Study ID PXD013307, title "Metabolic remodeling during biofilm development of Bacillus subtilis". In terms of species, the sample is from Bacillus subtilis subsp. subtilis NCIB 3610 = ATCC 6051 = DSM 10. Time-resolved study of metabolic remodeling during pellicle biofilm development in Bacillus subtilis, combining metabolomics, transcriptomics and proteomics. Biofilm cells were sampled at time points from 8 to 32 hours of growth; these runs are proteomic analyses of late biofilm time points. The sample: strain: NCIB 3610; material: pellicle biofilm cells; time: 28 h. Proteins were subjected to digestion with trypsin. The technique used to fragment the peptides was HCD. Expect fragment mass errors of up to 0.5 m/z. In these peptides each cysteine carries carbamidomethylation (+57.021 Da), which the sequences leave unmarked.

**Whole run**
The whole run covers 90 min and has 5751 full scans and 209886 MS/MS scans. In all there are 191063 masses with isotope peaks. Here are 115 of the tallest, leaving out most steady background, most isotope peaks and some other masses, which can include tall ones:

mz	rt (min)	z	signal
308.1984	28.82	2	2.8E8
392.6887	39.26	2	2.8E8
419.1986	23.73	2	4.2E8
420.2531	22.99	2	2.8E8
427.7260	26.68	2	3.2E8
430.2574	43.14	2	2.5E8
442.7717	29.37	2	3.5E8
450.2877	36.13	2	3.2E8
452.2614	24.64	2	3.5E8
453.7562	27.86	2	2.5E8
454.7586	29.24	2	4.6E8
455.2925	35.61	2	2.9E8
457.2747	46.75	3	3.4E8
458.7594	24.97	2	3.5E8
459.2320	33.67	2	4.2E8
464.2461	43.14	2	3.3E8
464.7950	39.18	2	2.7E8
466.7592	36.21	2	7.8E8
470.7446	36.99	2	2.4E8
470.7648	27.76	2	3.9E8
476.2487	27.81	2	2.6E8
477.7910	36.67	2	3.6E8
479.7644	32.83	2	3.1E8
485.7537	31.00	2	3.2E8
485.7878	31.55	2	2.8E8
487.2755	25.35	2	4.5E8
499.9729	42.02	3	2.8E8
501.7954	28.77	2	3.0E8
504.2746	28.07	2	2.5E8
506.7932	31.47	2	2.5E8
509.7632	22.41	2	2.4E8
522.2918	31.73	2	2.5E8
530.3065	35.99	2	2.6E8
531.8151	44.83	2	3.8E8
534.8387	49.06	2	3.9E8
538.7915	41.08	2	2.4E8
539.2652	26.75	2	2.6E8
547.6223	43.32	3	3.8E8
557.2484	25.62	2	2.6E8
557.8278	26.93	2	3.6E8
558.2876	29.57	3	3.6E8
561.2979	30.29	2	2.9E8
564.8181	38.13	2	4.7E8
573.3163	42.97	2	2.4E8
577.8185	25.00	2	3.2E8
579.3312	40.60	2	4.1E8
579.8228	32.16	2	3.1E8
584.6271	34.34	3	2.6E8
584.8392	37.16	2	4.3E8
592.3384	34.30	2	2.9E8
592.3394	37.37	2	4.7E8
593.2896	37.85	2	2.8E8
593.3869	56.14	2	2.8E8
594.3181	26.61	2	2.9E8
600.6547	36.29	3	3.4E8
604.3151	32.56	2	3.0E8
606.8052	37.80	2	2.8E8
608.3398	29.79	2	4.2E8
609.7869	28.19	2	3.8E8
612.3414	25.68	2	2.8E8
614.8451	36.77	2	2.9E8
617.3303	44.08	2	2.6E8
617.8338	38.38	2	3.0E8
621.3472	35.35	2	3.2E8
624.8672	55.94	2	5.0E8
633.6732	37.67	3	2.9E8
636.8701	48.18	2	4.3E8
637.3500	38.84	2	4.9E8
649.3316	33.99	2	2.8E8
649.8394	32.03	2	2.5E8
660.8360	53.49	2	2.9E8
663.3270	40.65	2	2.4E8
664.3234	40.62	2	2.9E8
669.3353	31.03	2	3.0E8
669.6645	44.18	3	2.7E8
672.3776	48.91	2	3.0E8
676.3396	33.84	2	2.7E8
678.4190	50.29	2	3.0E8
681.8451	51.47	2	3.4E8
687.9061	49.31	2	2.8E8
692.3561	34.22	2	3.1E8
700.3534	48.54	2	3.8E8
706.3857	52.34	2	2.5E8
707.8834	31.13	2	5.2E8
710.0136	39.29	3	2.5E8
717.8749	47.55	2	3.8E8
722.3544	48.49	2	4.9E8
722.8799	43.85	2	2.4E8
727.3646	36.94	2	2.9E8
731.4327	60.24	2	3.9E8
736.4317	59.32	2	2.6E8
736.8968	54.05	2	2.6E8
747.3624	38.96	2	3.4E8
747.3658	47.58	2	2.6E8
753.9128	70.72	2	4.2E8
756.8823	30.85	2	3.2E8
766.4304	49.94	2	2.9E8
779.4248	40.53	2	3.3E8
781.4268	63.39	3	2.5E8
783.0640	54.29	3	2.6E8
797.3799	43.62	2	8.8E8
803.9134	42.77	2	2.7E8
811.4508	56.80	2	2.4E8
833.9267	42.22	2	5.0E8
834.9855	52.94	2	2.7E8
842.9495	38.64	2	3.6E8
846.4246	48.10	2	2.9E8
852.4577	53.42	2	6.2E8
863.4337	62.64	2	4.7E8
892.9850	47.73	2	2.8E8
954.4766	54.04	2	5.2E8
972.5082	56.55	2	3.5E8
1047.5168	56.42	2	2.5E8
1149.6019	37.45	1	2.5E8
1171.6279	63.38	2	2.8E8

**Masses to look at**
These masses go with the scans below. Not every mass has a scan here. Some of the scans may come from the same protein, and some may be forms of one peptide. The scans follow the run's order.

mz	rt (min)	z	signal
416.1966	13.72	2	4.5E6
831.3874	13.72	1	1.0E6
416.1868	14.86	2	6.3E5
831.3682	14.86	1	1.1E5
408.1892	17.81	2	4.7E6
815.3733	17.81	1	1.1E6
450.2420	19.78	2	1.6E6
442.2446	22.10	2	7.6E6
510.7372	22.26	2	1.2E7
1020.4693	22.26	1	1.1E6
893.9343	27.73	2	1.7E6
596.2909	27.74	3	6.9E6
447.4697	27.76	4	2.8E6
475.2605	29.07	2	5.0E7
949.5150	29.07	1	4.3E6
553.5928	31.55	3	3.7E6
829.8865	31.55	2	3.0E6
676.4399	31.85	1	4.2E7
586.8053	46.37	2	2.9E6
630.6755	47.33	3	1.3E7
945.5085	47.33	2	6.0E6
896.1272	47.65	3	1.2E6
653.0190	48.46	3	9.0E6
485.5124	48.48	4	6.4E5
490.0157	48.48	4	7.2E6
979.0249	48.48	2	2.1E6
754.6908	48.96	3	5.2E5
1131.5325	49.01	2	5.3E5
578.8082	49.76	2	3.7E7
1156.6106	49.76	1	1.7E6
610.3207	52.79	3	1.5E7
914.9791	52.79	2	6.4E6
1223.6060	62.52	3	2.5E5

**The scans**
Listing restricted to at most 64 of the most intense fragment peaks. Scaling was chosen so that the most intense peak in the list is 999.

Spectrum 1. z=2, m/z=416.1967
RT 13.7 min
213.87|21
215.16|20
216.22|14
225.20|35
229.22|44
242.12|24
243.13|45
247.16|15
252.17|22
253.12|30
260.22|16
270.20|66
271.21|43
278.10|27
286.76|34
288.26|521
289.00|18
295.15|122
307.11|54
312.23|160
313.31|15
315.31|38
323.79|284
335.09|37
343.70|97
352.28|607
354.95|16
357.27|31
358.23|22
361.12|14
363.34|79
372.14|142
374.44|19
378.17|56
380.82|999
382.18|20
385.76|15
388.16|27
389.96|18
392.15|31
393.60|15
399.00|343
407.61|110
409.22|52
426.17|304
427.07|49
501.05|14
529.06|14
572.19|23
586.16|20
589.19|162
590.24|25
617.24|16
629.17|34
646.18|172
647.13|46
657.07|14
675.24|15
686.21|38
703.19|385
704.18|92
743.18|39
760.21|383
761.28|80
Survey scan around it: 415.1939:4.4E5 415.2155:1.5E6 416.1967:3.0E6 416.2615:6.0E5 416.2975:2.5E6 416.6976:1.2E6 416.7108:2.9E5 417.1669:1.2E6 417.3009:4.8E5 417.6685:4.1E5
Candidate sequences: {"AGGGYNHR": "99%"}
Peaks accounted for:
243.13 → b4
295.15 → y4++ or y2-NH3
312.23 → y2
323.79 → y5++
352.28 → y6++
380.82 → y7++
388.16 → b5-H2O
426.17 → y3
427.07 → y3 isotope
572.19 → y4-NH3
589.19 → y4
590.24 → y4 isotope
646.18 → y5
647.13 → y5 isotope
686.21 → y6-NH3
703.19 → y6
704.18 → y6 isotope
760.21 → y7
761.28 → y7 isotope

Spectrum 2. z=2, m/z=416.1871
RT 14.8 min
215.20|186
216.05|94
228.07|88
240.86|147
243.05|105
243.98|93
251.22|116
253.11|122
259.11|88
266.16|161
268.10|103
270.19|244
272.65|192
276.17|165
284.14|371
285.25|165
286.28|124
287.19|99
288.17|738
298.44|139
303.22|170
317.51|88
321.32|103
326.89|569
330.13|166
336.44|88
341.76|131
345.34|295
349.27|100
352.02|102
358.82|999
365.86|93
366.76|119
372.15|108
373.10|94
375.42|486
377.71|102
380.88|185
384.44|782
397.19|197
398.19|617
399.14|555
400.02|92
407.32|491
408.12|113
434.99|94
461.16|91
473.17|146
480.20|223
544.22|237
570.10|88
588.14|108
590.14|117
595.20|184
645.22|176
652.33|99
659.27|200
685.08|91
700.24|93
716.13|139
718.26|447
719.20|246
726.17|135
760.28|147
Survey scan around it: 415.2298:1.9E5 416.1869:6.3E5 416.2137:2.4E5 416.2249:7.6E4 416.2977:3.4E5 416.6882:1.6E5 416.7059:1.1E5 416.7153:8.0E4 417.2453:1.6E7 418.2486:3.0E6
Candidate sequences: {"DGDM(+15.99)LHK": "99%"}
Peaks accounted for:
266.16 → y2-H2O
284.14 → y2
288.17 → b3
358.82 → y6++
397.19 → y3
407.32 → precursor-H2O++
434.99 → b4
544.22 → y4
659.27 → y5

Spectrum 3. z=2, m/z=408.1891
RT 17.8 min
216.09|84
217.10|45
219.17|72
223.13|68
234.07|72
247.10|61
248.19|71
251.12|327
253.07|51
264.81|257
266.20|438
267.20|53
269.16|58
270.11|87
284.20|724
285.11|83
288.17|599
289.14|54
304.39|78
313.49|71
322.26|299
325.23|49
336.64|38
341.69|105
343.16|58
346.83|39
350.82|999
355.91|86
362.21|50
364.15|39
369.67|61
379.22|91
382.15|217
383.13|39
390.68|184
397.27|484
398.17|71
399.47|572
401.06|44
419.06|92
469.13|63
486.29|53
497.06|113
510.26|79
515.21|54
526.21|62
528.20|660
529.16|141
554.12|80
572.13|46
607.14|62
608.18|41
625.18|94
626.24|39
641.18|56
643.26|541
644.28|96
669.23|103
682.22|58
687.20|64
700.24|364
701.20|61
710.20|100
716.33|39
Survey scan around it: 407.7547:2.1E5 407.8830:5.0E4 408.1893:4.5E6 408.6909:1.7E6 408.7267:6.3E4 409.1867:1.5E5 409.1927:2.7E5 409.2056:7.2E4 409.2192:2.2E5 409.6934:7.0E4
Compared with scan 2, this peptide measures about 16.00 Da lighter. Shared peaks include that scan's b3, y2 and y3. Moved by the same mass, divided by the ion's charge: that scan's b4 to 419.06, y4 to 528.20, y5 to 643.26, y6++ to 350.82.
Candidate sequences: {"DGDMLHK": "99%"}
Peaks accounted for:
264.81 → y4++
266.20 → y2-H2O
270.11 → b3-H2O
284.20 → y2
288.17 → b3
322.26 → y5++
350.82 → y6++
379.22 → y3-H2O
397.27 → y3
398.17 → y3 isotope
399.47 → precursor-H2O++
401.06 → b4-H2O
419.06 → b4
528.20 → y4
529.16 → y4 isotope
625.18 → y5-H2O
643.26 → y5
644.28 → y5 isotope
669.23 → b6
682.22 → y6-H2O
700.24 → y6
701.20 → y6 isotope

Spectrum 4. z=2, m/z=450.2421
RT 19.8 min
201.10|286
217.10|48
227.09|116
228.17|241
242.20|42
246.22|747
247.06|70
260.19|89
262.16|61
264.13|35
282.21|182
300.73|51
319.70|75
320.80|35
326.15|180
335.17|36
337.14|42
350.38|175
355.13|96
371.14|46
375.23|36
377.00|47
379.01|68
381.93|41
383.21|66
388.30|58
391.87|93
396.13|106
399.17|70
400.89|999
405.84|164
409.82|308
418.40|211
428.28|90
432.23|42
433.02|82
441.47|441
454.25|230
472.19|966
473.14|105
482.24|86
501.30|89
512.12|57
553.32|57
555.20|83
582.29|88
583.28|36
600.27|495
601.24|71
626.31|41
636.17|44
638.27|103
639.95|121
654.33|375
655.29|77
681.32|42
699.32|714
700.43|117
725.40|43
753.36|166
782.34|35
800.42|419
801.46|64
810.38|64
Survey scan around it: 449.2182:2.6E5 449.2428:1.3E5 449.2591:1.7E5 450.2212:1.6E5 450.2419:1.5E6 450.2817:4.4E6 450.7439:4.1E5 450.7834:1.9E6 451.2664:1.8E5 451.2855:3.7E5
Candidate sequences: {"M(+15.99)NHLQLK": "90%"}
Peaks accounted for:
260.19 → y2
262.16 → b2
381.93 → b3-NH3
388.30 → y3
399.17 → b3
441.47 → precursor-H2O++
501.30 → y4
512.12 → b4
638.27 → y5
753.36 → b6

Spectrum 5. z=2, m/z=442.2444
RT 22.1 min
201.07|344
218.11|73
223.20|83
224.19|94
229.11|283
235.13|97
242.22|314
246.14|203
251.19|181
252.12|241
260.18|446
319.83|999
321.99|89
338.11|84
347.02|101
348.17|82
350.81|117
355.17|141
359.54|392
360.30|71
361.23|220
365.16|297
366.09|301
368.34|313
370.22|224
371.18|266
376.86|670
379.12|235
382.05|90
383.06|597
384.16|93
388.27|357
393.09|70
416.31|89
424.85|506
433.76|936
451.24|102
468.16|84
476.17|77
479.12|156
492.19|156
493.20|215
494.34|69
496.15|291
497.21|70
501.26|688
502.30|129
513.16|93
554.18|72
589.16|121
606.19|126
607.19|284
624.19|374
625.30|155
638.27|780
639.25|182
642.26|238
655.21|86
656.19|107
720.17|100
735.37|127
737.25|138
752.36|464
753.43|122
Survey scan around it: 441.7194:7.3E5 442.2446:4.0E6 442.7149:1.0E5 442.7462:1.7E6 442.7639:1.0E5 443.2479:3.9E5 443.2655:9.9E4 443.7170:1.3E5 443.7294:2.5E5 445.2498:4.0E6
Compared with scan 4, the neutral mass is about 16.00 Da lighter. The peaks in common include scan 4's y2, y3, y4 and y5. Shifted by that mass: scan 4's b2 to 246.14, b3 to 383.06, b4 to 496.15, b6 to 737.25.
Candidate sequences: {"MNHLQLK": "99%"}
Peaks accounted for:
218.11 → a2
246.14 → b2
251.19 → y4++
260.18 → y2
319.83 → y5++
355.17 → a3
365.16 → b3-H2O
366.09 → b3-NH3
370.22 → y3-H2O
371.18 → y3-NH3
376.86 → y6++
383.06 → b3
384.16 → b3 isotope
388.27 → y3
479.12 → b4-NH3
496.15 → b4
497.21 → b4 isotope
501.26 → y4
502.30 → y4 isotope
606.19 → b5-H2O
607.19 → b5-NH3
624.19 → b5
625.30 → b5 isotope
638.27 → y5
639.25 → y5 isotope
735.37 → y6-NH3
737.25 → b6
752.36 → y6
753.43 → y6 isotope

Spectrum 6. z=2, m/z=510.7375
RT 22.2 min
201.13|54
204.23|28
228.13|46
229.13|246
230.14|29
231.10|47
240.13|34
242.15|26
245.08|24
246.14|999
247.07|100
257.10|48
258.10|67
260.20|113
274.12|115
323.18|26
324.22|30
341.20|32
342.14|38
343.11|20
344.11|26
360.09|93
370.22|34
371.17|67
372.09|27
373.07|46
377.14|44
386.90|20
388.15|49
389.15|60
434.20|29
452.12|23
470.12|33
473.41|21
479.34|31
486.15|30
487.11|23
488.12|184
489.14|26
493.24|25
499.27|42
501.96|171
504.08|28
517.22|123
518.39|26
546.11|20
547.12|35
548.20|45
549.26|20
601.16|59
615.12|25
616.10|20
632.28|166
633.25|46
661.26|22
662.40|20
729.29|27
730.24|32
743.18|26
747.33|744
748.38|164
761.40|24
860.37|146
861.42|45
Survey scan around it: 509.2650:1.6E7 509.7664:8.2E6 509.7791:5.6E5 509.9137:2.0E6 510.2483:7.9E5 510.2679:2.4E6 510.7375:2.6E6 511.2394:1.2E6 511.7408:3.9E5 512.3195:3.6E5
Candidate sequences: {"CLDDEQIK": "99%"}
Peaks accounted for:
242.15 → y2-H2O
246.14 → a2
260.20 → y2
274.12 → b2
370.22 → y3-H2O
388.15 → y3
389.15 → b3
486.15 → b4-H2O
499.27 → y4-H2O
501.96 → precursor-H2O++
504.08 → b4
517.22 → y4
518.39 → y4 isotope
632.28 → y5
633.25 → b5
729.29 → y6-H2O
743.18 → b6-H2O
747.33 → y6
748.38 → y6 isotope
761.40 → b6
860.37 → y7
861.42 → y7 isotope

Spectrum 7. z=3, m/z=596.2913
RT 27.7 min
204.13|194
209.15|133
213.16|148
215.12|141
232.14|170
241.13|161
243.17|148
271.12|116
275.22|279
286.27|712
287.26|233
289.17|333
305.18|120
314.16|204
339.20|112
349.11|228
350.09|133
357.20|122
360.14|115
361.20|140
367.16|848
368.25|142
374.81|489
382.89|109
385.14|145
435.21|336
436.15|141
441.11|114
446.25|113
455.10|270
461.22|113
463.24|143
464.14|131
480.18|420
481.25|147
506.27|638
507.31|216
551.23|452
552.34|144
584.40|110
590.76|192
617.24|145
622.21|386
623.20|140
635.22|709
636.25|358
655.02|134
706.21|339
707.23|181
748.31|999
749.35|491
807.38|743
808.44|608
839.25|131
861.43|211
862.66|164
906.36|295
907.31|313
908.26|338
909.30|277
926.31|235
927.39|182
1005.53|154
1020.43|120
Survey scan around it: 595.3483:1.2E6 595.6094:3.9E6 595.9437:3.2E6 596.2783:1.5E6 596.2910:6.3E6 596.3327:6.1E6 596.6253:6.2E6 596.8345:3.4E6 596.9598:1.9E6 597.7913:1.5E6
Candidate sequences: {"DNHIAACGSILEACKK": "99%"}
Peaks accounted for:
275.22 → y2
339.20 → a3
349.11 → b3-H2O
367.16 → b3
368.25 → b3 isotope
374.81 → y6++
435.21 → y3
480.18 → b4
481.25 → b4 isotope
506.27 → y4
507.31 → y4 isotope
551.23 → b5
552.34 → b5 isotope
617.24 → y5-H2O
622.21 → b6
623.20 → b6 isotope
635.22 → y5
636.25 → y5 isotope
748.31 → y6
749.35 → y6 isotope
839.25 → b8
861.43 → y7
926.31 → b9
1005.53 → y9

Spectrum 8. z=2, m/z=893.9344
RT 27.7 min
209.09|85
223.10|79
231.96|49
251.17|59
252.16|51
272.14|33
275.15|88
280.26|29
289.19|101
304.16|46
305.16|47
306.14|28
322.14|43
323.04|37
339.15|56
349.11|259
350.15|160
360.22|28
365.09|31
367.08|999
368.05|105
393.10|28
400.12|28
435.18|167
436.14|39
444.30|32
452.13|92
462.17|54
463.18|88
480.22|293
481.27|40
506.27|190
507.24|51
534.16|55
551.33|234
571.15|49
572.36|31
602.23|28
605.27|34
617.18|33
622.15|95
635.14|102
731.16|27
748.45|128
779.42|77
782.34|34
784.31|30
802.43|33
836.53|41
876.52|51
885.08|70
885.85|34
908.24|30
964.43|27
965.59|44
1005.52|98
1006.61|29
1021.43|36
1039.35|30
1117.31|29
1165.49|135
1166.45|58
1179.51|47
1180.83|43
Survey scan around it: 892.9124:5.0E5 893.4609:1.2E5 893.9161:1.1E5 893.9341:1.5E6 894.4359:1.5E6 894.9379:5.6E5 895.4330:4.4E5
The same neutral mass as scan 7, in a different charge state and at about the same time. Shared peaks include scan 7's b5, b6, y2, y3, y4, y5, y6 and y9.
Candidate sequences: {"DNHIAACGSILEACKK": "99%"}
Peaks accounted for:
275.15 → y2
339.15 → a3
349.11 → b3-H2O
367.08 → b3
368.05 → b3 isotope
435.18 → y3
436.14 → y3 isotope
452.13 → a4
462.17 → b4-H2O
463.18 → b4-NH3
480.22 → b4
481.27 → b4 isotope
506.27 → y4
507.24 → y4 isotope
534.16 → b5-NH3
551.33 → b5
605.27 → b6-NH3
617.18 → y5-H2O
622.15 → b6
635.14 → y5
748.45 → y6
779.42 → y14++
782.34 → b7
908.24 → b9-H2O
1005.52 → y9
1006.61 → y9 isotope
1021.43 → b10-H2O
1039.35 → b10
1165.49 → y10
1166.45 → y10 isotope

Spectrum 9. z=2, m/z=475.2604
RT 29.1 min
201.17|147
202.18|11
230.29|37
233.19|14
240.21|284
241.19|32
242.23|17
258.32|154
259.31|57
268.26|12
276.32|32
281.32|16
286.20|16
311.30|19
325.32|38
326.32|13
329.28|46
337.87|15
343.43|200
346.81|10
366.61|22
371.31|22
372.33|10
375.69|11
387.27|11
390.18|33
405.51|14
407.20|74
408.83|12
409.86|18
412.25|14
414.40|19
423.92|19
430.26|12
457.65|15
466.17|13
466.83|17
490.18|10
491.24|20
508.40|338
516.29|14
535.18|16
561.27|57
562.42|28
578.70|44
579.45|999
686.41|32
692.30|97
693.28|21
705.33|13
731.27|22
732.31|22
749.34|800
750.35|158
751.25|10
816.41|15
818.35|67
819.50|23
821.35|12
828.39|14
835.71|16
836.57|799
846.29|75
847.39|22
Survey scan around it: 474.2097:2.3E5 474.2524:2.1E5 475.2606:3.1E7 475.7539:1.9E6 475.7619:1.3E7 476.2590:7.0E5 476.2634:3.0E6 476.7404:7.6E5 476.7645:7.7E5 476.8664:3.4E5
Candidate sequences: {"LSGIATMTR": "99%"}
Peaks accounted for:
201.17 → b2
230.29 → a3
240.21 → b3-H2O
258.32 → b3
276.32 → y2
343.43 → a4
371.31 → b4
407.20 → y3
508.40 → y4
579.45 → y5
749.34 → y7
750.35 → y7 isotope
836.57 → y8

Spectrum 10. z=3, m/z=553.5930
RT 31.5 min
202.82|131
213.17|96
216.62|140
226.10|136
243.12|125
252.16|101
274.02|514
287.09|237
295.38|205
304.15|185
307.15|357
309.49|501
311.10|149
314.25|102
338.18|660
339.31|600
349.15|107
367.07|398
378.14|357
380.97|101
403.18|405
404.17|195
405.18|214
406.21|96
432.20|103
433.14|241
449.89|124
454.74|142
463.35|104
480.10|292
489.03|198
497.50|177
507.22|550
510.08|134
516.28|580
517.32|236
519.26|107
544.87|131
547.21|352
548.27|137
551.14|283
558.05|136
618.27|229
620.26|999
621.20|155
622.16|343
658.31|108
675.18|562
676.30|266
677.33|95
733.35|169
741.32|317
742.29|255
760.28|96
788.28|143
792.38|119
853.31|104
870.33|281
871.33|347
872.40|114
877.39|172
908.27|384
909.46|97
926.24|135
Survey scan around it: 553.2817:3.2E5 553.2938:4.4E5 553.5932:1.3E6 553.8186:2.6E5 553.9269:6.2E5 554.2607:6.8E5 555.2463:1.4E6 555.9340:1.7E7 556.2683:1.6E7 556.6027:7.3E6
Against scan 7, this peptide measures about 128.09 Da lighter. Recurring here: scan 7's b3, b4, b5, b6 and b9. Shifted by that mass: scan 7's y3 to 307.15 (y2 here), y4 to 378.14 (y3 here), y5 to 507.22 (y4 here), y6 to 620.26 (y5 here), y7 to 733.35 (y6 here).
Candidate sequences: {"DNHIAACGSILEACK": "99%"}
Peaks accounted for:
307.15 → y2
349.15 → b3-H2O
367.07 → b3
378.14 → y3
480.10 → b4
507.22 → y4
519.26 → y9++
551.14 → b5
620.26 → y5
621.20 → y5 isotope
622.16 → b6
733.35 → y6
877.39 → y8
926.24 → b9

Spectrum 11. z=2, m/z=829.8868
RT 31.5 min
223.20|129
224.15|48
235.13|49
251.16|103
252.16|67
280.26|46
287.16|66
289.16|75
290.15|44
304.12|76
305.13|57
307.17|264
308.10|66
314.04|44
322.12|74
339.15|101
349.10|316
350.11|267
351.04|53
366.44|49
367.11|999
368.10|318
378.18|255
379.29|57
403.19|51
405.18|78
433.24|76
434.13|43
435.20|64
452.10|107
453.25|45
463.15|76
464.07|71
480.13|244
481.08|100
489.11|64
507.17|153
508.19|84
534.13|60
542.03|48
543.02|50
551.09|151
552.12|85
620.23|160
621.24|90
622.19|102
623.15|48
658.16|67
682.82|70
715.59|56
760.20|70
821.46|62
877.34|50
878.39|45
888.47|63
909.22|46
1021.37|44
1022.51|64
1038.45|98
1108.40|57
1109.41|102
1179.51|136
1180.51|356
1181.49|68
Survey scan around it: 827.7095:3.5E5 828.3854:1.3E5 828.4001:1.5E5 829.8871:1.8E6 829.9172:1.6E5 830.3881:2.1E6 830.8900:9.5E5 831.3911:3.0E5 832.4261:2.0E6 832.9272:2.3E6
Same neutral mass as scan 10, at another charge and at about the same time. Recurring here: scan 10's b4, b5, b6, y2, y3, y4, y5 and y8.
Candidate sequences: {"DNHIAACGSILEACK": "99%"}
Peaks accounted for:
289.16 → y2-H2O
307.17 → y2
339.15 → a3
349.10 → b3-H2O
367.11 → b3
368.10 → b3 isotope
378.18 → y3
379.29 → y3 isotope
452.10 → a4
463.15 → b4-NH3
480.13 → b4
481.08 → b4 isotope
489.11 → y4-H2O
507.17 → y4
534.13 → b5-NH3
551.09 → b5
620.23 → y5
622.19 → b6
623.15 → b6 isotope
877.34 → y8
909.22 → b9-NH3
1021.37 → b10-H2O
1108.40 → y10
1179.51 → y11

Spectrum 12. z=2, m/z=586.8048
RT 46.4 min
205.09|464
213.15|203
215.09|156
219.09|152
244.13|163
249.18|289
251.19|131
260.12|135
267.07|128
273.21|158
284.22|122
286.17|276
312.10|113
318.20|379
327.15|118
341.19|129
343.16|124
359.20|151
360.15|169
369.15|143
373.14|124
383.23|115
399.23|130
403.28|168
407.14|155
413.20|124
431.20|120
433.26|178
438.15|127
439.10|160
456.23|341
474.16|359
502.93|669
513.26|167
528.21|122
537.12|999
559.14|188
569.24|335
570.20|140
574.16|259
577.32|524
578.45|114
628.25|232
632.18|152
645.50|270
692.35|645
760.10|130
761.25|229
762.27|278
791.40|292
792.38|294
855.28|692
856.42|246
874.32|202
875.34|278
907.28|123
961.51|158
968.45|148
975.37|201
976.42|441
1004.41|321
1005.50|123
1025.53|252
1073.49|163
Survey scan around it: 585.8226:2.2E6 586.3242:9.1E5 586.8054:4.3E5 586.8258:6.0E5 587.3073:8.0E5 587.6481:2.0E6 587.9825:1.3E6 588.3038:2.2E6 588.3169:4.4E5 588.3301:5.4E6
Candidate sequences: {"FGLYDGIM(+15.99)IK": "99%"}
Peaks accounted for:
205.09 → b2
260.12 → y2
318.20 → b3
407.14 → y3
513.26 → y9++
577.32 → y5
578.45 → y5 isotope
692.35 → y6
855.28 → y7
856.42 → y7 isotope
968.45 → y8
1025.53 → y9

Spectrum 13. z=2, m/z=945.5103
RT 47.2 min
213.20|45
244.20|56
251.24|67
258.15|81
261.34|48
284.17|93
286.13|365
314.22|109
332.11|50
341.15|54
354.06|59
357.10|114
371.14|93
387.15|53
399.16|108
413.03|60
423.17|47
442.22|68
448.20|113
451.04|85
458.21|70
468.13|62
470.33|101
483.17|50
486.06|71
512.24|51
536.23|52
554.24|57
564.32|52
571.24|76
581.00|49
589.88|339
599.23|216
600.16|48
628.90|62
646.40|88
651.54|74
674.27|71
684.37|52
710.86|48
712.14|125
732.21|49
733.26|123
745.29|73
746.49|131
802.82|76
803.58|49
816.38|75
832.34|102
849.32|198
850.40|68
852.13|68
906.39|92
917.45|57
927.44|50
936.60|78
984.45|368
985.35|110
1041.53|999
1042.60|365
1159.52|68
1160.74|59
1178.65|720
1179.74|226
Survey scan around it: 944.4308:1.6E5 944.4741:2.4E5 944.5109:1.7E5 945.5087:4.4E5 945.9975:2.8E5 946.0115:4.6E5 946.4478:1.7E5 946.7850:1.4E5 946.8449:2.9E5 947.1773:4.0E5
Candidate sequences: {"GEVIAELHGPAAALLSGER": "99%"}
Peaks accounted for:
258.15 → a3
286.13 → b3
371.14 → a4
399.16 → b4
442.22 → a5
448.20 → y4
470.33 → b5
571.24 → a6
589.88 → y12++
599.23 → b6
600.16 → b6 isotope
646.40 → y13++
674.27 → y6
684.37 → a7
710.86 → y14++
745.29 → y7
746.49 → y15++
816.38 → y8
832.34 → b8-NH3
849.32 → b8
850.40 → b8 isotope
906.39 → b9
936.60 → precursor-H2O++
984.45 → y10
985.35 → y10 isotope
1041.53 → y11
1042.60 → y11 isotope
1178.65 → y12
1179.74 → y12 isotope

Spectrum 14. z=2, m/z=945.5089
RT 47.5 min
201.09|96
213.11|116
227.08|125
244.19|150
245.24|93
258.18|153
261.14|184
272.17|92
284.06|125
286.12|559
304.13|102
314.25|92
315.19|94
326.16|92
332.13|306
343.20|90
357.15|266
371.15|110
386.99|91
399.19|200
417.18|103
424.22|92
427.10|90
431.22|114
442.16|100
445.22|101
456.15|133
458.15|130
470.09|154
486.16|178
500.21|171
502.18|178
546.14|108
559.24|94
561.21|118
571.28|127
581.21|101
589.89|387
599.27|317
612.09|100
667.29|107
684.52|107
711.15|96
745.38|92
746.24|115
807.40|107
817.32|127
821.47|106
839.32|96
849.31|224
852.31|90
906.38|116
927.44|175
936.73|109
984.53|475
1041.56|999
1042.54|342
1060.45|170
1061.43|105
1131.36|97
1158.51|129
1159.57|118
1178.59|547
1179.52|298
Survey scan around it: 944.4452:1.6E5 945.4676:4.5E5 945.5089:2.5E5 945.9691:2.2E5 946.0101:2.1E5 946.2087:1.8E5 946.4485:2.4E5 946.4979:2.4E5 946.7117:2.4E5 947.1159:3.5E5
The same precursor as scan 13 and at about the same time. The peaks in common include that scan's b6, b8, b9, y7, y10, y11, y12 and y12++.
Candidate sequences: {"GEVIAELHGPAAALLSGER": "99%"}
Peaks accounted for:
258.18 → a3
286.12 → b3
304.13 → y2
371.15 → a4
399.19 → b4
442.16 → a5
470.09 → b5
561.21 → y5
571.28 → a6
581.21 → b6-H2O
589.89 → y12++
599.27 → b6
745.38 → y7
821.47 → a8
849.31 → b8
906.38 → b9
936.73 → precursor-H2O++
984.53 → y10
1041.56 → y11
1042.54 → y11 isotope
1178.59 → y12
1179.52 → y12 isotope

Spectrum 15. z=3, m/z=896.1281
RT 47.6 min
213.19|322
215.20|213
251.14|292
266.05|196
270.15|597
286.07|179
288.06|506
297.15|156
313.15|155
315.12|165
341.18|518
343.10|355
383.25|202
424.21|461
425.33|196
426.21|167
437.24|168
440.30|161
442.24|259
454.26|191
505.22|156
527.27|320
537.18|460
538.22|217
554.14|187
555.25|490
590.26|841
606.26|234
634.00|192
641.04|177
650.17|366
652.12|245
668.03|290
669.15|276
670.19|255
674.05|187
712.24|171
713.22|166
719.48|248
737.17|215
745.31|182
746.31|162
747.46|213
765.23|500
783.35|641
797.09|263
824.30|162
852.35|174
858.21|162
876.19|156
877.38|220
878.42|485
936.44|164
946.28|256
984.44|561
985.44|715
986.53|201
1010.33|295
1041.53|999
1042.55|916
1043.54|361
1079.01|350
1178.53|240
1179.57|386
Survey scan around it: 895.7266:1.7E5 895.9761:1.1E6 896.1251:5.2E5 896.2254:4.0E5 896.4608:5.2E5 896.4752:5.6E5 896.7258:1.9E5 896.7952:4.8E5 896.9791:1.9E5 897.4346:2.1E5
Relative to scan 13, the neutral mass is about 796.36 Da heavier. Recurring here: that scan's y7, y10, y11 and y12.
Candidate sequences: {"DGDMLHKGEVIAELHGPAAALLSGER": "90%"}
Peaks accounted for:
286.07 → y2-H2O
288.06 → b3
634.00 → b12++
745.31 → y7
852.35 → y17++ or b16++
936.44 → b18++ or y19-H2O++
984.44 → y10
1041.53 → y11
1178.53 → y12

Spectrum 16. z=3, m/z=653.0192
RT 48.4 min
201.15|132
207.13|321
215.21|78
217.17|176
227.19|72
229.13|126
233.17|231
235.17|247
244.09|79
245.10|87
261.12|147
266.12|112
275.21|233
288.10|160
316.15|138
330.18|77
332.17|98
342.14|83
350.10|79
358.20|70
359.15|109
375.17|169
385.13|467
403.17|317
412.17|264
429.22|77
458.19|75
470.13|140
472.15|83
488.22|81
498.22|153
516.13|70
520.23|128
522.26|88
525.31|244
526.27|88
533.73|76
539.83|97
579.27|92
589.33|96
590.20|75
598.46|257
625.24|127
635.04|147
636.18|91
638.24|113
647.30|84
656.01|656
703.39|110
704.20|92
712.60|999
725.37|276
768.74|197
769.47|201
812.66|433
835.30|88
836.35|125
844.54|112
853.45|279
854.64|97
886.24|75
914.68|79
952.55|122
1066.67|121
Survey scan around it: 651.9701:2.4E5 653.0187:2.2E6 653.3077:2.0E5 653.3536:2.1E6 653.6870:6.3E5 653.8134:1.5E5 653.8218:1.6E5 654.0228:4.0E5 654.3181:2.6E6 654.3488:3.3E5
Candidate sequences: {"EGFSLLDENVQSILHKK": "99%"}
Peaks accounted for:
207.13 → y3++
275.21 → y2
316.15 → b3-H2O
403.17 → b4-H2O
412.17 → y3
516.13 → b5-H2O
525.31 → y4
526.27 → y4 isotope
533.73 → y9++
598.46 → y10++
638.24 → y5
647.30 → b6
656.01 → y11++
712.60 → y12++
725.37 → y6
768.74 → y13++
812.66 → y14++
853.45 → y7
854.64 → y7 isotope
886.24 → y15++
914.68 → y16++
952.55 → y8
1066.67 → y9

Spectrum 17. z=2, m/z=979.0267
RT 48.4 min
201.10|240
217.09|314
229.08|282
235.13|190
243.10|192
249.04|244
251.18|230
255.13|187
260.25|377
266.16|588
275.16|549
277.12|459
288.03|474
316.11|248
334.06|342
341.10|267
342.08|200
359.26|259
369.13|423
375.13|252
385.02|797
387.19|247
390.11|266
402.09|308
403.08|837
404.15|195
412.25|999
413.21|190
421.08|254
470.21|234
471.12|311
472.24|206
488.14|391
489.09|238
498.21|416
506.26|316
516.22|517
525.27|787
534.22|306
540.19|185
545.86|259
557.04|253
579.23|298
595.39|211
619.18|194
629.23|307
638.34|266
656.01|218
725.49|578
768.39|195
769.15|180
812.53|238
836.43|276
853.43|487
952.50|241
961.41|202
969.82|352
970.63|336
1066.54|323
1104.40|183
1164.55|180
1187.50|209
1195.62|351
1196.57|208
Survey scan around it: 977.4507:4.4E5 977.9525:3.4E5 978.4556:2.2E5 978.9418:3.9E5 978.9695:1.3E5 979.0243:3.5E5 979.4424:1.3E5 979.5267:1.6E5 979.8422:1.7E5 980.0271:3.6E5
The same neutral mass as scan 16, in a different charge state and at about the same time. The peaks in common include scan 16's y4, y5, y6, y7, y8, y9, y11++ and y14++.
Candidate sequences: {"EGFSLLDENVQSILHKK": "99%"}
Peaks accounted for:
275.16 → y2
316.11 → b3-H2O
334.06 → b3
403.08 → b4-H2O
404.15 → b4-H2O isotope
412.25 → y3
413.21 → y3 isotope
421.08 → b4
516.22 → b5-H2O
525.27 → y4
534.22 → b5
629.23 → b6-H2O
638.34 → y5
656.01 → y11++
725.49 → y6
812.53 → y14++
836.43 → y7-NH3
853.43 → y7
952.50 → y8
969.82 → precursor-H2O++
1066.54 → y9
1104.40 → b10
1195.62 → y10
1196.57 → y10 isotope

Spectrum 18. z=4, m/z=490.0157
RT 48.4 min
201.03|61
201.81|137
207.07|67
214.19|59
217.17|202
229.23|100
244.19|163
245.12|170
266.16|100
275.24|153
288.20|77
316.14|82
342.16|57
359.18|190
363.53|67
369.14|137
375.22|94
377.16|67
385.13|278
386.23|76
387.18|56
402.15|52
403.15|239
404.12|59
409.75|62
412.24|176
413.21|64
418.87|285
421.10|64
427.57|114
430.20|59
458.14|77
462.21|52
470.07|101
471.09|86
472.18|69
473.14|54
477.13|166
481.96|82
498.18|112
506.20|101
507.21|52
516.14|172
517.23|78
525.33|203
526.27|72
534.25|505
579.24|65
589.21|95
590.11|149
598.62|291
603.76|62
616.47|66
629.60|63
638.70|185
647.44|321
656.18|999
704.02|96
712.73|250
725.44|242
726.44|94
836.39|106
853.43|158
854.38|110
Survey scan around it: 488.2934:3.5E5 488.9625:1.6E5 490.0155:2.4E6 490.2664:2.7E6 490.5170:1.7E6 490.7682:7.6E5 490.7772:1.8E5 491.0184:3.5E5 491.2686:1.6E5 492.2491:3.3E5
Same neutral mass as scan 16, at another charge and at about the same time. Recurring here: scan 16's b6, y2, y3, y4, y6, y7, y11++ and y12++.
Candidate sequences: {"EGFSLLDENVQSILHKK": "99%"}
Peaks accounted for:
275.24 → y2
316.14 → b3-H2O
403.15 → b4-H2O
404.12 → b4-H2O isotope
412.24 → y3
413.21 → y3 isotope
421.10 → b4
477.13 → y8++
525.33 → y4
526.27 → y4 isotope
534.25 → b5
647.44 → b6
656.18 → y11++
712.73 → y12++
725.44 → y6
726.44 → y6 isotope
853.43 → y7
854.38 → y7 isotope

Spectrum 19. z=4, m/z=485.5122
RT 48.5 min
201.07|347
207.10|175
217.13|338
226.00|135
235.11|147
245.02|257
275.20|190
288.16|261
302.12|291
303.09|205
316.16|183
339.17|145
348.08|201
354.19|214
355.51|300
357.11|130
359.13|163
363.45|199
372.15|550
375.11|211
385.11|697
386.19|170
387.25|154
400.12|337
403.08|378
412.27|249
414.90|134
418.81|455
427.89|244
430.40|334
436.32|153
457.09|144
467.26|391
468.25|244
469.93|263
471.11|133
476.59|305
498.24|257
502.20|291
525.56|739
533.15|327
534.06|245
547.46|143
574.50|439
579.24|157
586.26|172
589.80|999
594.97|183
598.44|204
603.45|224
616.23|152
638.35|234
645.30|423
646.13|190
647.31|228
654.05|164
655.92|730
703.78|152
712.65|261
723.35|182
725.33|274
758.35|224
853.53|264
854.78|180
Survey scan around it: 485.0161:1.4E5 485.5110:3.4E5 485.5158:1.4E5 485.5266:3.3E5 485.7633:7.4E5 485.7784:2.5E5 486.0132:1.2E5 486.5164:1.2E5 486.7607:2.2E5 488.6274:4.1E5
Candidate sequences: no confident match

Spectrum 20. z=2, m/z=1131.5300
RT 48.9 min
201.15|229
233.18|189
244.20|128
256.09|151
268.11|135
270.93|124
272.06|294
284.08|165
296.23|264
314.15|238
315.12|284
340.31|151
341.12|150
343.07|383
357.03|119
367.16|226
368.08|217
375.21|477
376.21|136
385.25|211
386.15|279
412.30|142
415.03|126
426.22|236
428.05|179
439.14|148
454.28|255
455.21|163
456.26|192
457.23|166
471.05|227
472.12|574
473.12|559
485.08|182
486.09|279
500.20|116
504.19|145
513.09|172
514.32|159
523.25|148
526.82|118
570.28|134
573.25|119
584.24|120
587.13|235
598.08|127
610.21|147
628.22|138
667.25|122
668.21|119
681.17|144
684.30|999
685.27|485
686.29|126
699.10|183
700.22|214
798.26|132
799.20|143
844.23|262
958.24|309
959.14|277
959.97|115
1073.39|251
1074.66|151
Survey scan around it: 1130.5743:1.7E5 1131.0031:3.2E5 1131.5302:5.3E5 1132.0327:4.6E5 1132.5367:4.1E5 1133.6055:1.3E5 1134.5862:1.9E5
Candidate sequences: {"EAIAAGADVIMFDNCPPDTVR": "99%"}
Peaks accounted for:
201.15 → b2
256.09 → y2-H2O
296.23 → b3-H2O
314.15 → b3
367.16 → b4-H2O
375.21 → y3
376.21 → y3 isotope
385.25 → b4
456.26 → b5
472.12 → y4-H2O
513.09 → b6
584.24 → b7
587.13 → y5
667.25 → y6-NH3 or y11-H2O++
681.17 → b8-H2O
684.30 → y6
685.27 → y6 isotope
699.10 → b8
798.26 → b9
844.23 → y7
958.24 → y8
1073.39 → y9

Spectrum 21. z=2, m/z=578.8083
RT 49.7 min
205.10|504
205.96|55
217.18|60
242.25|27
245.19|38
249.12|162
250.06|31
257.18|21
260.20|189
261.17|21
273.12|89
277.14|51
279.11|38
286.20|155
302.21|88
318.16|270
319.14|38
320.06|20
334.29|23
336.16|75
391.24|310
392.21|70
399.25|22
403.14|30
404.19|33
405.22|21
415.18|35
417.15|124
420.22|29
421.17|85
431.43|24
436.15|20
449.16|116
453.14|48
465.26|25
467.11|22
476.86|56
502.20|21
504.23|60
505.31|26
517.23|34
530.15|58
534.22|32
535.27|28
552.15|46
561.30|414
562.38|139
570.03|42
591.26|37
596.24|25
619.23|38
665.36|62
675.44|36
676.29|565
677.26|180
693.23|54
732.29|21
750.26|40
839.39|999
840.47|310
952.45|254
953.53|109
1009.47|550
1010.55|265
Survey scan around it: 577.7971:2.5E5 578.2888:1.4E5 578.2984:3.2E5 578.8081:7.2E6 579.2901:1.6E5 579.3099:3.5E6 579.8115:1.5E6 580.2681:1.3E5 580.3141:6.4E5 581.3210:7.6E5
Relative to scan 12, the neutral mass is about 15.99 Da lighter. The peaks in common include scan 12's b2, b3 and y2. Moved by the same mass: that scan's y3 to 391.24, y5 to 561.30, y6 to 676.29, y7 to 839.39, y8 to 952.45.
Candidate sequences: {"FGLYDGIMIK": "99%"}
Peaks accounted for:
205.10 → b2
242.25 → y2-H2O
260.20 → y2
318.16 → b3
391.24 → y3
392.21 → y3 isotope
420.22 → y7++
453.14 → a4
504.23 → y4
561.30 → y5
562.38 → y5 isotope
596.24 → b5
676.29 → y6
677.26 → y6 isotope
839.39 → y7
840.47 → y7 isotope
952.45 → y8
953.53 → y8 isotope
1009.47 → y9

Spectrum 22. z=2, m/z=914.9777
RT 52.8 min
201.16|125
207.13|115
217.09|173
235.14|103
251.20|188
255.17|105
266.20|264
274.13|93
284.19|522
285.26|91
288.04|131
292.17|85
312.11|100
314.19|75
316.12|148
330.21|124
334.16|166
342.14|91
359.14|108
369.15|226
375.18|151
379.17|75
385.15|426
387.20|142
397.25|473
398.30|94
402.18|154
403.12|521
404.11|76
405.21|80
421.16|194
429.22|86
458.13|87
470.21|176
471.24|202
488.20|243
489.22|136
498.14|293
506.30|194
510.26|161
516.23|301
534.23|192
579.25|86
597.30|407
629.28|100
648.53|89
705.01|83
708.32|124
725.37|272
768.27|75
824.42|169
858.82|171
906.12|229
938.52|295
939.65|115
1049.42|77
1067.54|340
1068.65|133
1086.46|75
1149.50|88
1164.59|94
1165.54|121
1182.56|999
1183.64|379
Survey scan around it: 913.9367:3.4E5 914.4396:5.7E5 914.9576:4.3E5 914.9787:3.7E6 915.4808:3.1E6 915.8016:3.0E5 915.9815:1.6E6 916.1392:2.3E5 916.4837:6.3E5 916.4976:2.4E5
Against scan 18, the neutral mass is about 128.09 Da lighter. Recurring here: that scan's b4 and b5. Shifted by that mass, divided by the ion's charge: that scan's y3 to 284.19 (y2 here), y4 to 397.25 (y3 here), y6 to 597.30 (y5 here), y7 to 725.37 (y6 here), y12++ to 648.53 (y11++ here).
Candidate sequences: {"EGFSLLDENVQSILHK": "99%"}
Peaks accounted for:
266.20 → y2-H2O
284.19 → y2
316.12 → b3-H2O
334.16 → b3
379.17 → y3-H2O
397.25 → y3
398.30 → y3 isotope
403.12 → b4-H2O
421.16 → b4
506.30 → a5
510.26 → y4
516.23 → b5-H2O
534.23 → b5
597.30 → y5
629.28 → b6-H2O
648.53 → y11++
705.01 → y12++
725.37 → y6
824.42 → y7
906.12 → precursor-H2O++
938.52 → y8
939.65 → y8 isotope
1049.42 → y9-H2O
1067.54 → y9
1068.65 → y9 isotope
1086.46 → b10-H2O
1164.59 → y10-H2O
1165.54 → y10-NH3
1182.56 → y10
1183.64 → y10 isotope

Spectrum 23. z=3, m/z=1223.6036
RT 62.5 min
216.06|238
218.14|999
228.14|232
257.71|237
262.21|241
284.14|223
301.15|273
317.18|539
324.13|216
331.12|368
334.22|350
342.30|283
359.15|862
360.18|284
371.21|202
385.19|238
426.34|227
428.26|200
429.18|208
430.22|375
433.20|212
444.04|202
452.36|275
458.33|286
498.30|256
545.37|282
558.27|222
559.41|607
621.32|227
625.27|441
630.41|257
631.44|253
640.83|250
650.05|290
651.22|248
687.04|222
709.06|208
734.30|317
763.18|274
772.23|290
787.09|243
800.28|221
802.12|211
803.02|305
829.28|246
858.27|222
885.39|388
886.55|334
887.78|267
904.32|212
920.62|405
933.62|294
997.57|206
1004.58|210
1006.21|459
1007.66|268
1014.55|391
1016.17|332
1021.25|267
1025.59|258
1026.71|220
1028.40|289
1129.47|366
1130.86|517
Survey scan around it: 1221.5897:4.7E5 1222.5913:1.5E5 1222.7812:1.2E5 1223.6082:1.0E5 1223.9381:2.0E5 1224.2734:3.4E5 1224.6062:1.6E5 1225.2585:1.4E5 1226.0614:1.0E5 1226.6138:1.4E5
Candidate sequences: {"LLNHFFLEDIGTGDLTSQSIFGEQSCEAEIVAK": "90%"}
Peaks accounted for:
218.14 → y2
317.18 → y3
324.13 → b3-NH3
430.22 → y4
559.41 → y5
625.27 → b5
630.41 → y6
734.30 → y13++
772.23 → b6
787.09 → b14++
885.39 → b7
1006.21 → y9
1014.55 → b8
1129.47 → b9

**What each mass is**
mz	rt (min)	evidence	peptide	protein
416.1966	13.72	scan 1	AGGGYNHR	nadC
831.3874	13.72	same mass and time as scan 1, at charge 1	AGGGYNHR	nadC
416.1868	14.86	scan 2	DGDM(+15.99)LHK	nadC
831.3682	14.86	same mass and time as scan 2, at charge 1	DGDM(+15.99)LHK	nadC
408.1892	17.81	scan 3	DGDMLHK	nadC
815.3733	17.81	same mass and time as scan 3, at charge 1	DGDMLHK	nadC
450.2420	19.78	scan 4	M(+15.99)NHLQLK	nadC
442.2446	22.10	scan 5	MNHLQLK	nadC
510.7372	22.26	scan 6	CLDDEQIK	nadC
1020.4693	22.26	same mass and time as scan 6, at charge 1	CLDDEQIK	nadC
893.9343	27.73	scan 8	DNHIAACGSILEACKK	nadC
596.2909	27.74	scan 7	DNHIAACGSILEACKK	nadC
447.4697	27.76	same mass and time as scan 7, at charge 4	DNHIAACGSILEACKK	nadC
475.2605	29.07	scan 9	LSGIATMTR	nadC
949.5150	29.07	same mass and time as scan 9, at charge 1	LSGIATMTR	nadC
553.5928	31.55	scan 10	DNHIAACGSILEACK	nadC
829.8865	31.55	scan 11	DNHIAACGSILEACK	nadC
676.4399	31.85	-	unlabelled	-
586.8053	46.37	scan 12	FGLYDGIM(+15.99)IK	nadC
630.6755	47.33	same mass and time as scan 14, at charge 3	GEVIAELHGPAAALLSGER	nadC
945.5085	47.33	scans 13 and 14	GEVIAELHGPAAALLSGER	nadC
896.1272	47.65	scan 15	DGDMLHKGEVIAELHGPAAALLSGER	nadC
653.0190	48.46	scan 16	EGFSLLDENVQSILHKK	nadC
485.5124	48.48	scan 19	unlabelled	-
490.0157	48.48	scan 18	EGFSLLDENVQSILHKK	nadC
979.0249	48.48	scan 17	EGFSLLDENVQSILHKK	nadC
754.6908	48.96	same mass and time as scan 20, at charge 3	EAIAAGADVIMFDNCPPDTVR	nadC
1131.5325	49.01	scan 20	EAIAAGADVIMFDNCPPDTVR	nadC
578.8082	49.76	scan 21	FGLYDGIMIK	nadC
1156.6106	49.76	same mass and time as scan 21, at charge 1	FGLYDGIMIK	nadC
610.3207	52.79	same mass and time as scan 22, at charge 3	EGFSLLDENVQSILHK	nadC
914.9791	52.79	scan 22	EGFSLLDENVQSILHK	nadC
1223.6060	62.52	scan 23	LLNHFFLEDIGTGDLTSQSIFGEQSCEAEIVAK	nadC

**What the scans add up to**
- Scans 1, 2, 3, 4, 5, 6, 7, 8, 9, 10, 11, 12, 13, 14, 15, 16, 17, 18, 20, 21, 22 and 23: 14 peptides of Probable nicotinate-nucleotide pyrophosphorylase [carboxylating] (nadC, P39666). These scans cover residues 1-7, 9-41, 54-96, 105-113, 118-125, 146-179 and 202-222 of its 289 residues.